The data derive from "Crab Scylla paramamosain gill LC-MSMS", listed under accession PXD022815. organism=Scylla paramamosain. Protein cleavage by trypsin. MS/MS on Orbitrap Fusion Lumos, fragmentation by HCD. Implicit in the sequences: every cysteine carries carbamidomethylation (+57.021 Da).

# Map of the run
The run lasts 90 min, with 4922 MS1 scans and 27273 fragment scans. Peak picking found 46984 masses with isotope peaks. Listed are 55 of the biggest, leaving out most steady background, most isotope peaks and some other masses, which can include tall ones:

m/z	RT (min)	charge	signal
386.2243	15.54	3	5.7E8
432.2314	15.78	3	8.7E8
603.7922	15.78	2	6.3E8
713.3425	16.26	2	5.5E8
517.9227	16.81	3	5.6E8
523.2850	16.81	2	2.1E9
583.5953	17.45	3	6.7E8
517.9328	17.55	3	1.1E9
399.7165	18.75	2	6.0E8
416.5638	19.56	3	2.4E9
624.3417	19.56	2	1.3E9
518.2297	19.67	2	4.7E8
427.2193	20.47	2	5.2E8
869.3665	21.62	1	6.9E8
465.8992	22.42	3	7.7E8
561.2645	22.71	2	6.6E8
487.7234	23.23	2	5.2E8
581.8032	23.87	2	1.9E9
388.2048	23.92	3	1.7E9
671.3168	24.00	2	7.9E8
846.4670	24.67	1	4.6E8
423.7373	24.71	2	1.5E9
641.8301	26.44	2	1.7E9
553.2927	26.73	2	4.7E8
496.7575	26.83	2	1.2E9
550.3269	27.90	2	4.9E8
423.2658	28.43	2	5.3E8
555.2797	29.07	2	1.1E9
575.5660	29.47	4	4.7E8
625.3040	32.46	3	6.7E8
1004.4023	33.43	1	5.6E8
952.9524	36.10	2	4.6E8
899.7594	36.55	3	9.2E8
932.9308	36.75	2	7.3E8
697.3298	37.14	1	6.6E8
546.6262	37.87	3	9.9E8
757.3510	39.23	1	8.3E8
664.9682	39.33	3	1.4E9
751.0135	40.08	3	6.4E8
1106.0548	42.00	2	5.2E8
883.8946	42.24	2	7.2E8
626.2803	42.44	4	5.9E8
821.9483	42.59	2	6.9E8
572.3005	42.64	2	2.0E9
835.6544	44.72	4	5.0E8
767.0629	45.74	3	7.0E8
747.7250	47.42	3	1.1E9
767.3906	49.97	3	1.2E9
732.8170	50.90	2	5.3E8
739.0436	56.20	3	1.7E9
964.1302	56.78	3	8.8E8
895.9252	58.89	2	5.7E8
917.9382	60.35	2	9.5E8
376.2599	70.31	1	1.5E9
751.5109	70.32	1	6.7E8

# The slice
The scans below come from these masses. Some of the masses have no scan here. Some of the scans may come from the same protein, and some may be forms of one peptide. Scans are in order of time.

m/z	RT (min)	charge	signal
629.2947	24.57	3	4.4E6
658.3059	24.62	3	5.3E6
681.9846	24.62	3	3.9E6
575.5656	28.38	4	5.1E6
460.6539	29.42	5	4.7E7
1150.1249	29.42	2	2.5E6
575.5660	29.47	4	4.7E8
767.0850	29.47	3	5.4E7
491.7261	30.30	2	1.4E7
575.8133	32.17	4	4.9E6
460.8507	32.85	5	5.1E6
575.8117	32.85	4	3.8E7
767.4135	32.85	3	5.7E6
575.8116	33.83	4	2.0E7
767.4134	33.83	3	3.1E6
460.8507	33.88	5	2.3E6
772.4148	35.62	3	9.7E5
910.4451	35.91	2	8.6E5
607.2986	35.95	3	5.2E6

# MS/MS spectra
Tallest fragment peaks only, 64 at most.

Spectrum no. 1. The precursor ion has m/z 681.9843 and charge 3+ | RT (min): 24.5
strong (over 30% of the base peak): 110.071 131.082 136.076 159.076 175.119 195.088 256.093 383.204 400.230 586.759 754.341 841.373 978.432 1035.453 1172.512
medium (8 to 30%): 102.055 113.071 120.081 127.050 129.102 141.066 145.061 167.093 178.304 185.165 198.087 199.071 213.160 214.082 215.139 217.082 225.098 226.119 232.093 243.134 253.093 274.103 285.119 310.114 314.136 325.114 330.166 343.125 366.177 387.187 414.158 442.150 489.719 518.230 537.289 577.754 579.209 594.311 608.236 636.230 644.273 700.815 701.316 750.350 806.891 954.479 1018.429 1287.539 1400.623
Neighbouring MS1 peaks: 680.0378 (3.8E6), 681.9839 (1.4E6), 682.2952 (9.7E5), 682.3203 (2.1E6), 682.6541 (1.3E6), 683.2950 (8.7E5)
Peak labels: 175.119 is y1 +R, 400.230 is y3 +PQ, 537.289 is y4 +H, 594.311 is y5 +G, 754.341 is y6 +C, 841.373 is y7 +S, 978.432 is y8 +H, 489.719 is y8²⁺, 1035.453 is y9 +G, 518.230 is y9²⁺, 1172.512 is y10 +H, 586.759 is y10²⁺, 1287.539 is y11 +D, 644.273 is y11²⁺, 1400.623 is y12 +L, 700.815 is y12²⁺, 750.350 is y13²⁺ +V, 806.891 is y14²⁺ +L, 159.076 is b2 +AS, 383.204 is y3-NH3, 1018.429 is y9-NH3, 577.754 is y10-H2O²⁺, 141.066 is b2-H2O, 198.087 is b3-H2O, 285.119 is b4-H2O, 414.158 is b5-H2O, 131.082 is a2, 127.050 is SG-H2O internal, 145.061 is SG internal, 167.093 is HG-CO internal, 185.165 is LV-CO internal, 195.088 is HG internal, 199.071 is SE-H2O internal, 213.160 is LV internal, 214.082 is SGS-H2O internal, 215.139 is EL-CO internal, 217.082 is SE internal, 225.098 is HS internal, 226.119 is PQ internal, 232.093 is SGS internal, 243.134 is EL internal, 253.093 is DH internal, 256.093 is GSE-H2O internal, 274.103 is GSE internal, 310.114 is DHG internal, 330.166 is SEL internal, 366.177 is LDH internal, 387.187 is GSEL internal, 442.150 is GHSC internal, 102.055 is Imm-E, 110.071 is Imm-H, 701.316 is y12²⁺ iso1
Candidate: ASGSELVLDHGHSCGHPQR - 0.99

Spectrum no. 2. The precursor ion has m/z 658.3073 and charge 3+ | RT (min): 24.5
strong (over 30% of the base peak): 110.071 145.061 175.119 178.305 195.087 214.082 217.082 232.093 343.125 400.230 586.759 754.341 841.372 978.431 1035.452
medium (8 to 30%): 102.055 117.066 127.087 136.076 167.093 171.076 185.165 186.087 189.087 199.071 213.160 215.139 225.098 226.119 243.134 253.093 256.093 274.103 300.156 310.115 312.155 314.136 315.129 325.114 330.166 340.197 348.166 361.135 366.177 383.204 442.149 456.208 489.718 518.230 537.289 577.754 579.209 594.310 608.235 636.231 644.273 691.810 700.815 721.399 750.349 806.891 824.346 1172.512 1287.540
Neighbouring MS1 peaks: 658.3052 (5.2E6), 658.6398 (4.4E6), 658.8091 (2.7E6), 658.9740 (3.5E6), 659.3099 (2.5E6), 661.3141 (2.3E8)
Compared with scan 1, this peptide measures about 71.03 Da lighter. The two peak together, so the shorter may have broken off the longer in the ion source. Recurring here: that scan's y9²⁺, y10, y10²⁺, y11, y11²⁺, y12²⁺, y13²⁺ and y14²⁺.
Peak labels: 175.119 is y1 +R, 400.230 is y3 +PQ, 537.289 is y4 +H, 594.310 is y5 +G, 754.341 is y6 +C, 841.372 is y7 +S, 978.431 is y8 +H, 489.718 is y8²⁺, 1035.452 is y9 +G, 518.230 is y9²⁺, 1172.512 is y10 +H, 586.759 is y10²⁺, 1287.540 is y11 +D, 644.273 is y11²⁺, 700.815 is y12²⁺ +L, 750.349 is y13²⁺ +V, 806.891 is y14²⁺ +L, 145.061 is b2 +SG, 232.093 is b3 +S, 361.135 is b4 +E, 383.204 is y3-NH3, 824.346 is y7-NH3, 577.754 is y10-H2O²⁺, 691.810 is y12-H2O²⁺, 214.082 is b3-H2O, 343.125 is b4-H2O, 456.208 is b5-H2O, 117.066 is a2, 167.093 is HG-CO internal, 185.165 is LV-CO internal, 189.087 is SE-CO internal, 195.087 is HG internal, 199.071 is SE-H2O internal, 213.160 is LV internal, 215.139 is EL-CO internal, 217.082 is SE internal, 225.098 is HS internal, 226.119 is PQ internal, 243.134 is EL internal, 253.093 is DH internal, 256.093 is GSE-H2O internal, 274.103 is GSE internal, 310.115 is DHG internal, 312.155 is SEL-H2O internal, 330.166 is SEL internal, 366.177 is LDH internal, 442.149 is GHSC internal, 102.055 is Imm-E, 110.071 is Imm-H
Candidate: SGSELVLDHGHSCGHPQR - 0.99

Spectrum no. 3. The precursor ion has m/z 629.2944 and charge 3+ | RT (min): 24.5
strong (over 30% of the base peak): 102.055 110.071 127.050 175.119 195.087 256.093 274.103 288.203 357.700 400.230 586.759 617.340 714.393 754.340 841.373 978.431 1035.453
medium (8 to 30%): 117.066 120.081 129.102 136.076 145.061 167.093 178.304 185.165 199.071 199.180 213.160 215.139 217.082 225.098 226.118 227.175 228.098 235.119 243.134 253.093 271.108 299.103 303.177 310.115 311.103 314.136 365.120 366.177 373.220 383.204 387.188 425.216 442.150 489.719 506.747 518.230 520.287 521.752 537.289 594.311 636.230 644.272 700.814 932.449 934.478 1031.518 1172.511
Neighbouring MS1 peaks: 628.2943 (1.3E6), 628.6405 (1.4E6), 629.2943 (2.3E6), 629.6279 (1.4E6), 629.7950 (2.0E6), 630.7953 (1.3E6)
Compared with scan 2, this peptide measures about 87.04 Da lighter. Recurring here: scan 2's y8, y8²⁺, y9, y9²⁺, y10, y10²⁺, y11²⁺ and y12²⁺. Moved by the same mass: scan 2's b4 to 274.103 (b3 here).
Peak labels: 175.119 is y1 +R, 303.177 is y2 +Q, 400.230 is y3 +P, 537.289 is y4 +H, 594.311 is y5 +G, 754.340 is y6 +C, 841.373 is y7 +S, 978.431 is y8 +H, 489.719 is y8²⁺, 1035.453 is y9 +G, 518.230 is y9²⁺, 1172.511 is y10 +H, 586.759 is y10²⁺, 644.272 is y11²⁺ +D, 700.814 is y12²⁺ +L, 145.061 is b2 +GS, 274.103 is b3 +E, 387.188 is b4 +L, 383.204 is y3-NH3, 127.050 is b2-H2O, 256.093 is b3-H2O, 117.066 is a2, 167.093 is HG-CO internal, 185.165 is LV-CO internal, 195.087 is HG internal, 199.071 is SE-H2O internal, 213.160 is LV internal, 215.139 is EL-CO internal, 217.082 is SE internal, 225.098 is HS internal, 226.118 is PQ internal, 235.119 is HP internal, 243.134 is EL internal, 253.093 is DH internal, 310.115 is DHG internal, 366.177 is LDH internal, 442.150 is GHSC internal, 102.055 is Imm-E, 110.071 is Imm-H
Candidate: GSELVLDHGHSCGHPQR - 0.99

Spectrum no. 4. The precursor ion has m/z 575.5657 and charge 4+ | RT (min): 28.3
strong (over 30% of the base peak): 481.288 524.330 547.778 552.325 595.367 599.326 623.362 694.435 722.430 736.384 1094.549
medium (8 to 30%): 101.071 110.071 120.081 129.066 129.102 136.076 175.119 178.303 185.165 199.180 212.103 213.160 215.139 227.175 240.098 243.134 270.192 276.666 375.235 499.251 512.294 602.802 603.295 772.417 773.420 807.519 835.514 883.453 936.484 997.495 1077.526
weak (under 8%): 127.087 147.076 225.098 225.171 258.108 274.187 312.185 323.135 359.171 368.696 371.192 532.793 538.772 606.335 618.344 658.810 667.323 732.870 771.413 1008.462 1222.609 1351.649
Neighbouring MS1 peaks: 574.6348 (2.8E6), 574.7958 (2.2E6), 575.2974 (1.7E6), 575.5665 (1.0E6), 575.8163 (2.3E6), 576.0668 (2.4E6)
Peak labels: 175.119 is y1 +R, 274.187 is y2 +V, 375.235 is y3 +T, 512.294 is y4 +H, 599.326 is y5 +S, 736.384 is y6 +H, 368.696 is y6²⁺, 883.453 is y7 +F, 997.495 is y8 +N, 499.251 is y8²⁺, 1094.549 is y9 +P, 547.778 is y9²⁺, 1222.609 is y10 +Q, 1351.649 is y11 +E, 732.870 is y12²⁺ +L, 270.192 is b2 +RI, 481.288 is b4 +PN, 552.325 is b5 +A, 276.666 is b5²⁺, 623.362 is b6 +A, 312.185 is b6²⁺, 722.430 is b7 +V, 835.514 is b8 +L, 1077.526 is y9-NH3, 538.772 is y9-H2O²⁺, 602.802 is y10-H2O²⁺, 603.295 is y10-NH3²⁺, 667.323 is y11-H2O²⁺, 127.087 is b2-NH3²⁺, 606.335 is b6-NH3, 524.330 is a5, 595.367 is a6, 694.435 is a7, 807.519 is a8, 185.165 is VL-CO internal, 199.180 is LL-CO internal, 212.103 is PN internal, 213.160 is VL internal, 215.139 is LE-CO internal, 225.098 is HS internal, 227.175 is LL internal, 240.098 is EQ-H2O internal, 243.134 is LE internal, 258.108 is EQ internal, 359.171 is PNF internal, 371.192 is LEQ internal, 101.071 is Imm-Q, 110.071 is Imm-H, 120.081 is Imm-F
Candidate: RIPNAAVLLEQPNFHSHTVR - 0.99

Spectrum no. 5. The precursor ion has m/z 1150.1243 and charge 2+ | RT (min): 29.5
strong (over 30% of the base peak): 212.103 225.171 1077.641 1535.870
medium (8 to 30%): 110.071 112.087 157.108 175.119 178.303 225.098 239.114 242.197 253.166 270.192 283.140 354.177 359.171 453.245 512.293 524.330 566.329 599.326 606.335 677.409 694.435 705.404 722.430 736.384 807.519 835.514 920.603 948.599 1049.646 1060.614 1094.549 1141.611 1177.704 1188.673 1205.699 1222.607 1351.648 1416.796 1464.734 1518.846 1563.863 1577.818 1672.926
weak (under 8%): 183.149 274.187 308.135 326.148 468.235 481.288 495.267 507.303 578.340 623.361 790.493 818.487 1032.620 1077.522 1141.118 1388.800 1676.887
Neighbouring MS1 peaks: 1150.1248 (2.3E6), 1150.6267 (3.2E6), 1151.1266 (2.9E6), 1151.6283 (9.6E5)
The same neutral mass as scan 4, in a different charge state. Recurring here: that scan's y1, y2, y4, y5, y6, y9, y10 and y11.
Peak labels: 175.119 is y1 +R, 274.187 is y2 +V, 512.293 is y4 +HT, 599.326 is y5 +S, 736.384 is y6 +H, 1094.549 is y9 +PNF, 1222.607 is y10 +Q, 1351.648 is y11 +E, 1464.734 is y12 +L, 1577.818 is y13 +L, 1676.887 is y14 +V, 270.192 is b2 +RI, 481.288 is b4 +PN, 623.361 is b6 +AA, 722.430 is b7 +V, 835.514 is b8 +L, 948.599 is b9 +L, 1077.641 is b10 +E, 1205.699 is b11 +Q, 1416.796 is b13 +PN, 1563.863 is b14 +F, 157.108 is y1-H2O, 495.267 is y4-NH3, 1077.522 is y9-NH3, 253.166 is b2-NH3, 606.335 is b6-NH3, 705.404 is b7-NH3, 818.487 is b8-NH3, 1060.614 is b10-NH3, 1188.673 is b11-NH3, 242.197 is a2, 694.435 is a7, 807.519 is a8, 920.603 is a9, 1049.646 is a10, 1177.704 is a11, 1388.800 is a13, 1535.870 is a14, 1141.118 is precursor-H2O²⁺, 1141.611 is precursor-NH3²⁺, 212.103 is PN internal, 225.098 is HS internal, 239.114 is HT internal, 283.140 is PNA internal, 308.135 is SHT-H2O internal, 326.148 is SHT internal, 354.177 is PNAA internal, 359.171 is PNF internal, 453.245 is PNAAV internal, 566.329 is PNAAVL internal, 110.071 is Imm-H, 112.087 is Imm-R-NH3
Candidate: RIPNAAVLLEQPNFHSHTVR - 0.99

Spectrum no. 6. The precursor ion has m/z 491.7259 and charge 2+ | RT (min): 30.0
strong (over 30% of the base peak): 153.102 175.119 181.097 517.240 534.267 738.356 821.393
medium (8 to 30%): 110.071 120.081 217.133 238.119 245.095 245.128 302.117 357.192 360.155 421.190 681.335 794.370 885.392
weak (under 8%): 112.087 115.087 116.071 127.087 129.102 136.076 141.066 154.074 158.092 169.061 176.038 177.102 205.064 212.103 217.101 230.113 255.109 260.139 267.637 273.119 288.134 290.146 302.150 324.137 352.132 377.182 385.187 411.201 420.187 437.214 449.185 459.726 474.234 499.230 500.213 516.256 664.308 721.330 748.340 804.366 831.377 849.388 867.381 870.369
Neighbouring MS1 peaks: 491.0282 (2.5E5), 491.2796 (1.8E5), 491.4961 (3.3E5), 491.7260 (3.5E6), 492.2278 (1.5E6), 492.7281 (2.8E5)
Peak labels: 175.119 is y1 +R, 290.146 is y2 +D, 437.214 is y3 +F, 534.267 is y4 +P, 267.637 is y4²⁺, 681.335 is y5 +F, 738.356 is y6 +G, 885.392 is y7 +M[Oxidation], 245.095 is b2 +PM[Oxidation], 302.117 is b3 +G, 449.185 is b4 +F, 158.092 is y1-NH3, 273.119 is y2-NH3, 420.187 is y3-NH3, 516.256 is y4-H2O, 517.240 is y4-NH3, 664.308 is y5-NH3, 721.330 is y6-NH3, 821.393 is y7-CH4SO, 867.381 is y7-H2O, 181.097 is b2-CH4SO, 238.119 is b3-CH4SO, 385.187 is b4-CH4SO, 217.101 is a2, 421.190 is a4, 459.726 is precursor-CH4SO²⁺, 205.064 is M[Oxidation]G internal, 217.133 is FP-CO internal, 245.128 is FP internal, 302.150 is GFP internal, 352.132 is M[Oxidation]GF internal, 360.155 is PFD internal, 112.087 is Imm-R-NH3, 120.081 is Imm-F
Candidate: PM[Oxidation]GFPFDR - 0.99

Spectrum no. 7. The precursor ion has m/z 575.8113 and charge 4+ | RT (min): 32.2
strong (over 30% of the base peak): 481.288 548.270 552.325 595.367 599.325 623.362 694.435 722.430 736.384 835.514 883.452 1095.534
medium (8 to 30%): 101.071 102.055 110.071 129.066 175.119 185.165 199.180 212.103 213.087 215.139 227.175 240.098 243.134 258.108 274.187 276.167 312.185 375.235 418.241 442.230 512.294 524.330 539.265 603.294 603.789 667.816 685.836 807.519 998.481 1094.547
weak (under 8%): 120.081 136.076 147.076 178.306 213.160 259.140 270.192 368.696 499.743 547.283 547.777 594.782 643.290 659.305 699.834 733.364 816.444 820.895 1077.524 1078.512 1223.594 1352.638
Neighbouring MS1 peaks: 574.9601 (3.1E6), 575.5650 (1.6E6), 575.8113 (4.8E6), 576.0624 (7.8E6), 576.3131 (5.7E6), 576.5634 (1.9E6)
Against scan 5, this peptide measures about 0.98 Da heavier. The peaks in common include scan 5's b6, b7, b8, y1, y2, y4, y5 and y6. Shifted by that mass: scan 5's y9 to 1095.534, y10 to 1223.594, y11 to 1352.638.
Peak labels: 175.119 is y1 +R, 274.187 is y2 +V, 375.235 is y3 +T, 512.294 is y4 +H, 599.325 is y5 +S, 736.384 is y6 +H, 368.696 is y6²⁺, 883.452 is y7 +F, 442.230 is y7²⁺, 998.481 is y8 +N[Deamidated], 499.743 is y8²⁺, 1095.534 is y9 +P, 548.270 is y9²⁺, 1223.594 is y10 +Q, 1352.638 is y11 +E, 733.364 is y12²⁺ +L, 270.192 is b2 +RI, 481.288 is b4 +PN, 552.325 is b5 +A, 623.362 is b6 +A, 312.185 is b6²⁺, 722.430 is b7 +V, 835.514 is b8 +L, 1077.524 is y9-H2O, 1078.512 is y9-NH3, 539.265 is y9-H2O²⁺, 603.294 is y10-H2O²⁺, 603.789 is y10-NH3²⁺, 667.816 is y11-H2O²⁺, 524.330 is a5, 595.367 is a6, 694.435 is a7, 807.519 is a8, 185.165 is VL-CO internal, 199.180 is LL-CO internal, 212.103 is PN internal, 213.087 is PN[Deamidated] internal, 213.160 is VL internal, 215.139 is LE-CO internal, 227.175 is LL internal, 240.098 is EQ-H2O internal, 243.134 is LE internal, 258.108 is EQ internal, 101.071 is Imm-Q, 102.055 is Imm-E, 110.071 is Imm-H, 120.081 is Imm-F
Candidate: RIPNAAVLLEQPN[Deamidated]FHSHTVR - 0.99

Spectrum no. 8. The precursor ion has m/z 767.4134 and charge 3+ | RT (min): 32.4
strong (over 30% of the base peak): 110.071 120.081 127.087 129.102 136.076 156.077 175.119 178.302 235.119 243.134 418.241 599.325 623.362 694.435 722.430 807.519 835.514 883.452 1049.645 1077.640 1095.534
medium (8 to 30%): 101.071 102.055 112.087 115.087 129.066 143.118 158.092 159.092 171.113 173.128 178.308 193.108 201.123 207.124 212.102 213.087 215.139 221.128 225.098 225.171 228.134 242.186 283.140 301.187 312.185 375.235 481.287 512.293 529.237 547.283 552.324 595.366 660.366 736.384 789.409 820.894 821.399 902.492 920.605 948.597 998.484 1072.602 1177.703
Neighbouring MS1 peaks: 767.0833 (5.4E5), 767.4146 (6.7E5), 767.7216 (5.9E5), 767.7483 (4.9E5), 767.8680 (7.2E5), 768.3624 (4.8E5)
Same neutral mass as scan 7, at another charge and at about the same time. Shared peaks include scan 7's y1, y3, y4, y5, y6, y7, y8 and y9.
Peak labels: 175.119 is y1 +R, 375.235 is y3 +TV, 512.293 is y4 +H, 599.325 is y5 +S, 736.384 is y6 +H, 883.452 is y7 +F, 998.484 is y8 +N[Deamidated], 1095.534 is y9 +P, 481.287 is b4, 552.324 is b5 +A, 623.362 is b6 +A, 312.185 is b6²⁺, 722.430 is b7 +V, 835.514 is b8 +L, 948.597 is b9 +L, 1077.640 is b10 +E, 158.092 is y1-NH3, 127.087 is b2-NH3²⁺, 595.366 is a6, 694.435 is a7, 807.519 is a8, 920.605 is a9, 1049.645 is a10, 143.118 is AV-CO internal, 171.113 is AV internal, 173.128 is TV-CO internal, 201.123 is TV internal, 212.102 is PN internal, 213.087 is PN[Deamidated] internal, 215.139 is LE-CO internal, 225.098 is HS internal, 243.134 is LE internal, 283.140 is PNA internal, 101.071 is Imm-Q, 102.055 is Imm-E, 110.071 is Imm-H, 112.087 is Imm-R-NH3, 120.081 is Imm-F
Candidate: RIPNAAVLLEQPN[Deamidated]FHSHTVR - 0.99

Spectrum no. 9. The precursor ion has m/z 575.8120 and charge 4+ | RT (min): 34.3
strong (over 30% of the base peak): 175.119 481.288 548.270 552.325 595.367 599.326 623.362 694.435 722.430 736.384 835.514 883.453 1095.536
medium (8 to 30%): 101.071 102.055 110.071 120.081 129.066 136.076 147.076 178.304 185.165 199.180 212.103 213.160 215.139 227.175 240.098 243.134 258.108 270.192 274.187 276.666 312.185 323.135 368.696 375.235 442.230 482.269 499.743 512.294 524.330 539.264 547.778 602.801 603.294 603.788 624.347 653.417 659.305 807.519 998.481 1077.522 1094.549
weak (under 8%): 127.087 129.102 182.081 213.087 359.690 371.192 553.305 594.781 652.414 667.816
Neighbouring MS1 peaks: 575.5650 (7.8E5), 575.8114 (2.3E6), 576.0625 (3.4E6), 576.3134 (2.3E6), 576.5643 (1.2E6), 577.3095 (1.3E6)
Same neutral mass as scan 8, at another charge, but 2 min later. Recurring here: scan 8's y1, y3, y4, y5, y6, y7, y8 and y9.
Peak labels: 175.119 is y1 +R, 274.187 is y2 +V, 375.235 is y3 +T, 512.294 is y4 +H, 599.326 is y5 +S, 736.384 is y6 +H, 368.696 is y6²⁺, 883.453 is y7 +F, 442.230 is y7²⁺, 998.481 is y8 +N[Deamidated], 499.743 is y8²⁺, 1095.536 is y9 +P, 548.270 is y9²⁺, 270.192 is b2 +RI, 481.288 is b4 +PN, 552.325 is b5 +A, 276.666 is b5²⁺, 623.362 is b6 +A, 312.185 is b6²⁺, 722.430 is b7 +V, 835.514 is b8 +L, 359.690 is y6-H2O²⁺, 1077.522 is y9-H2O, 539.264 is y9-H2O²⁺, 603.294 is y10-H2O²⁺, 603.788 is y10-NH3²⁺, 667.816 is y11-H2O²⁺, 127.087 is b2-NH3²⁺, 524.330 is a5, 595.367 is a6, 694.435 is a7, 807.519 is a8, 185.165 is VL-CO internal, 199.180 is LL-CO internal, 212.103 is PN internal, 213.087 is PN[Deamidated] internal, 213.160 is VL internal, 215.139 is LE-CO internal, 227.175 is LL internal, 240.098 is EQ-H2O internal, 243.134 is LE internal, 258.108 is EQ internal, 371.192 is LEQ internal, 101.071 is Imm-Q, 102.055 is Imm-E, 110.071 is Imm-H, 120.081 is Imm-F
Candidate: RIPNAAVLLEQPN[Deamidated]FHSHTVR - 0.99

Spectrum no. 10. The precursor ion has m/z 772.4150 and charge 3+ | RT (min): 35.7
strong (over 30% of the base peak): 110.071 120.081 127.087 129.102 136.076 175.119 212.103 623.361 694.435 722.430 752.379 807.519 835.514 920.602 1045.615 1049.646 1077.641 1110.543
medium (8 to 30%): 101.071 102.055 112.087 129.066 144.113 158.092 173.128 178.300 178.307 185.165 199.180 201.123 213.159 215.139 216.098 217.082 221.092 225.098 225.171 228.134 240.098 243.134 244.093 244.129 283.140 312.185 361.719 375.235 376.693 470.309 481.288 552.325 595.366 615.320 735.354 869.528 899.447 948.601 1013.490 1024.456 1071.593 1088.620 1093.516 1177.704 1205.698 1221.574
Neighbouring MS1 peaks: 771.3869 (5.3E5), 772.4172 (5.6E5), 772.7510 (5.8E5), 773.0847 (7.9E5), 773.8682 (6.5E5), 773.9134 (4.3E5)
Against scan 5, the neutral mass is about 15.99 Da heavier. Shared peaks include that scan's b4, b6, b7, b8, b9, b10, b11 and y1. Moved by the same mass: scan 5's y5 to 615.320, y6 to 752.379, y9 to 1110.543.
Peak labels: 175.119 is y1 +R, 375.235 is y3 +TV, 615.320 is y5 +SH[Oxidation], 752.379 is y6 +H, 376.693 is y6²⁺, 899.447 is y7 +F, 1013.490 is y8 +N, 1110.543 is y9 +P, 481.288 is b4, 552.325 is b5 +A, 623.361 is b6 +A, 312.185 is b6²⁺, 722.430 is b7 +V, 361.719 is b7²⁺, 835.514 is b8 +L, 948.601 is b9 +L, 1077.641 is b10 +E, 1205.698 is b11 +Q, 158.092 is y1-NH3, 735.354 is y6-NH3, 1093.516 is y9-NH3, 1221.574 is y10-NH3, 127.087 is b2-NH3²⁺, 595.366 is a6, 694.435 is a7, 807.519 is a8, 920.602 is a9, 1049.646 is a10, 1177.704 is a11, 173.128 is TV-CO internal, 185.165 is VL-CO internal, 201.123 is TV internal, 212.103 is PN internal, 213.159 is VL internal, 215.139 is LE-CO internal, 225.098 is HS internal, 243.134 is LE internal, 283.140 is PNA internal, 101.071 is Imm-Q, 102.055 is Imm-E, 110.071 is Imm-H, 112.087 is Imm-R-NH3, 120.081 is Imm-F
Candidate: RIPNAAVLLEQPNFHSH[Oxidation]TVR - 0.70

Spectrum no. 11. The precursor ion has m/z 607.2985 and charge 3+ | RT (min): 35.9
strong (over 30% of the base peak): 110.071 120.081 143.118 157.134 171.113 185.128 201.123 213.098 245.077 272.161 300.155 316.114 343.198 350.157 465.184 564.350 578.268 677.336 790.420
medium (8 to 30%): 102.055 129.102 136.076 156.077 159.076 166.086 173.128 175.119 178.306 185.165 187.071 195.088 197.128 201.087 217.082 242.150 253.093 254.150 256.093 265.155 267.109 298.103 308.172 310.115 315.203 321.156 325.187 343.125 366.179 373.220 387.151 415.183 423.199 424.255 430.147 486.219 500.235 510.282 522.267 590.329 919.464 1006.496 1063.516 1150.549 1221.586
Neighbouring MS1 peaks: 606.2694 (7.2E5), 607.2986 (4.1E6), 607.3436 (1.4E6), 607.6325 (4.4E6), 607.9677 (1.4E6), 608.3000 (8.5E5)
Peak labels: 156.077 is y1 +H, 213.098 is y2 +G, 350.157 is y3 +H, 465.184 is y4 +D, 578.268 is y5 +L, 677.336 is y6 +V, 790.420 is y7 +L, 919.464 is y8 +E, 1006.496 is y9 +S, 1063.516 is y10 +G, 1150.549 is y11 +S, 1221.586 is y12 +A, 185.128 is b2 +LA, 300.155 is b3 +D, 500.235 is b5 +EA, 195.088 is y2-H2O, 157.134 is a2, 272.161 is a3, 242.150 is AVA internal, 298.103 is ADE-H2O internal, 310.115 is DHG internal, 316.114 is ADE internal, 366.179 is LDH internal, 387.151 is ADEA internal, 415.183 is DEAV internal, 423.199 is LDHG internal, 102.055 is Imm-E, 110.071 is Imm-H
Candidate: LADEAVASGSELVLDHGH - 0.99

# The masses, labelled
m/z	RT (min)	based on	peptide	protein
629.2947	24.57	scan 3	GSELVLDHGHSCGHPQR	Tyrosinase copper-binding domain-containing protein (A0AAW0UDF1)
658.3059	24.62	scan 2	SGSELVLDHGHSCGHPQR	Tyrosinase copper-binding domain-containing protein (A0AAW0UDF1)
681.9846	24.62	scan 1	ASGSELVLDHGHSCGHPQR	Tyrosinase copper-binding domain-containing protein (A0AAW0UDF1)
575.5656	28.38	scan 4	RIPNAAVLLEQPNFHSHTVR	Tyrosinase copper-binding domain-containing protein (A0AAW0UDF1)
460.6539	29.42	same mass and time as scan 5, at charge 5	RIPNAAVLLEQPNFHSHTVR	Tyrosinase copper-binding domain-containing protein (A0AAW0UDF1)
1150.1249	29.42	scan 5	RIPNAAVLLEQPNFHSHTVR	Tyrosinase copper-binding domain-containing protein (A0AAW0UDF1)
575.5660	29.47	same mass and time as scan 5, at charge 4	RIPNAAVLLEQPNFHSHTVR	Tyrosinase copper-binding domain-containing protein (A0AAW0UDF1)
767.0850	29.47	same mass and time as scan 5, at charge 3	RIPNAAVLLEQPNFHSHTVR	Tyrosinase copper-binding domain-containing protein (A0AAW0UDF1)
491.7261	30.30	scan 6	PM[Oxidation]GFPFDR	Tyrosinase copper-binding domain-containing protein (A0AAW0UDF1)
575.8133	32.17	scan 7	RIPNAAVLLEQPN[Deamidated]FHSHTVR	Tyrosinase copper-binding domain-containing protein (A0AAW0UDF1)
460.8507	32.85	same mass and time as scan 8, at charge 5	RIPNAAVLLEQPN[Deamidated]FHSHTVR	Tyrosinase copper-binding domain-containing protein (A0AAW0UDF1)
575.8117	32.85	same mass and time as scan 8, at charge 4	RIPNAAVLLEQPN[Deamidated]FHSHTVR	Tyrosinase copper-binding domain-containing protein (A0AAW0UDF1)
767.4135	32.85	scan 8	RIPNAAVLLEQPN[Deamidated]FHSHTVR	Tyrosinase copper-binding domain-containing protein (A0AAW0UDF1)
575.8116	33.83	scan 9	RIPNAAVLLEQPN[Deamidated]FHSHTVR	Tyrosinase copper-binding domain-containing protein (A0AAW0UDF1)
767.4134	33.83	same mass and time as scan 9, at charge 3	RIPNAAVLLEQPN[Deamidated]FHSHTVR	Tyrosinase copper-binding domain-containing protein (A0AAW0UDF1)
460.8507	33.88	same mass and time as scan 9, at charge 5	RIPNAAVLLEQPN[Deamidated]FHSHTVR	Tyrosinase copper-binding domain-containing protein (A0AAW0UDF1)
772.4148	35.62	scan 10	RIPNAAVLLEQPNFHSH[Oxidation]TVR (uncertain)	Tyrosinase copper-binding domain-containing protein (A0AAW0UDF1), if the peptide is right
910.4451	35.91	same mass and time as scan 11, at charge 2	LADEAVASGSELVLDHGH	Tyrosinase copper-binding domain-containing protein (A0AAW0UDF1)
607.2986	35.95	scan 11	LADEAVASGSELVLDHGH	Tyrosinase copper-binding domain-containing protein (A0AAW0UDF1)

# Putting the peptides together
- Scans 1, 2, 3, 4, 5, 6, 7, 8, 9 and 11: 6 peptides of Tyrosinase copper-binding domain-containing protein (O3P69_004988, A0AAW0UDF1). These scans cover residues 552-576 and 630-657 of its 834 residues. Scan 10 may belong here too.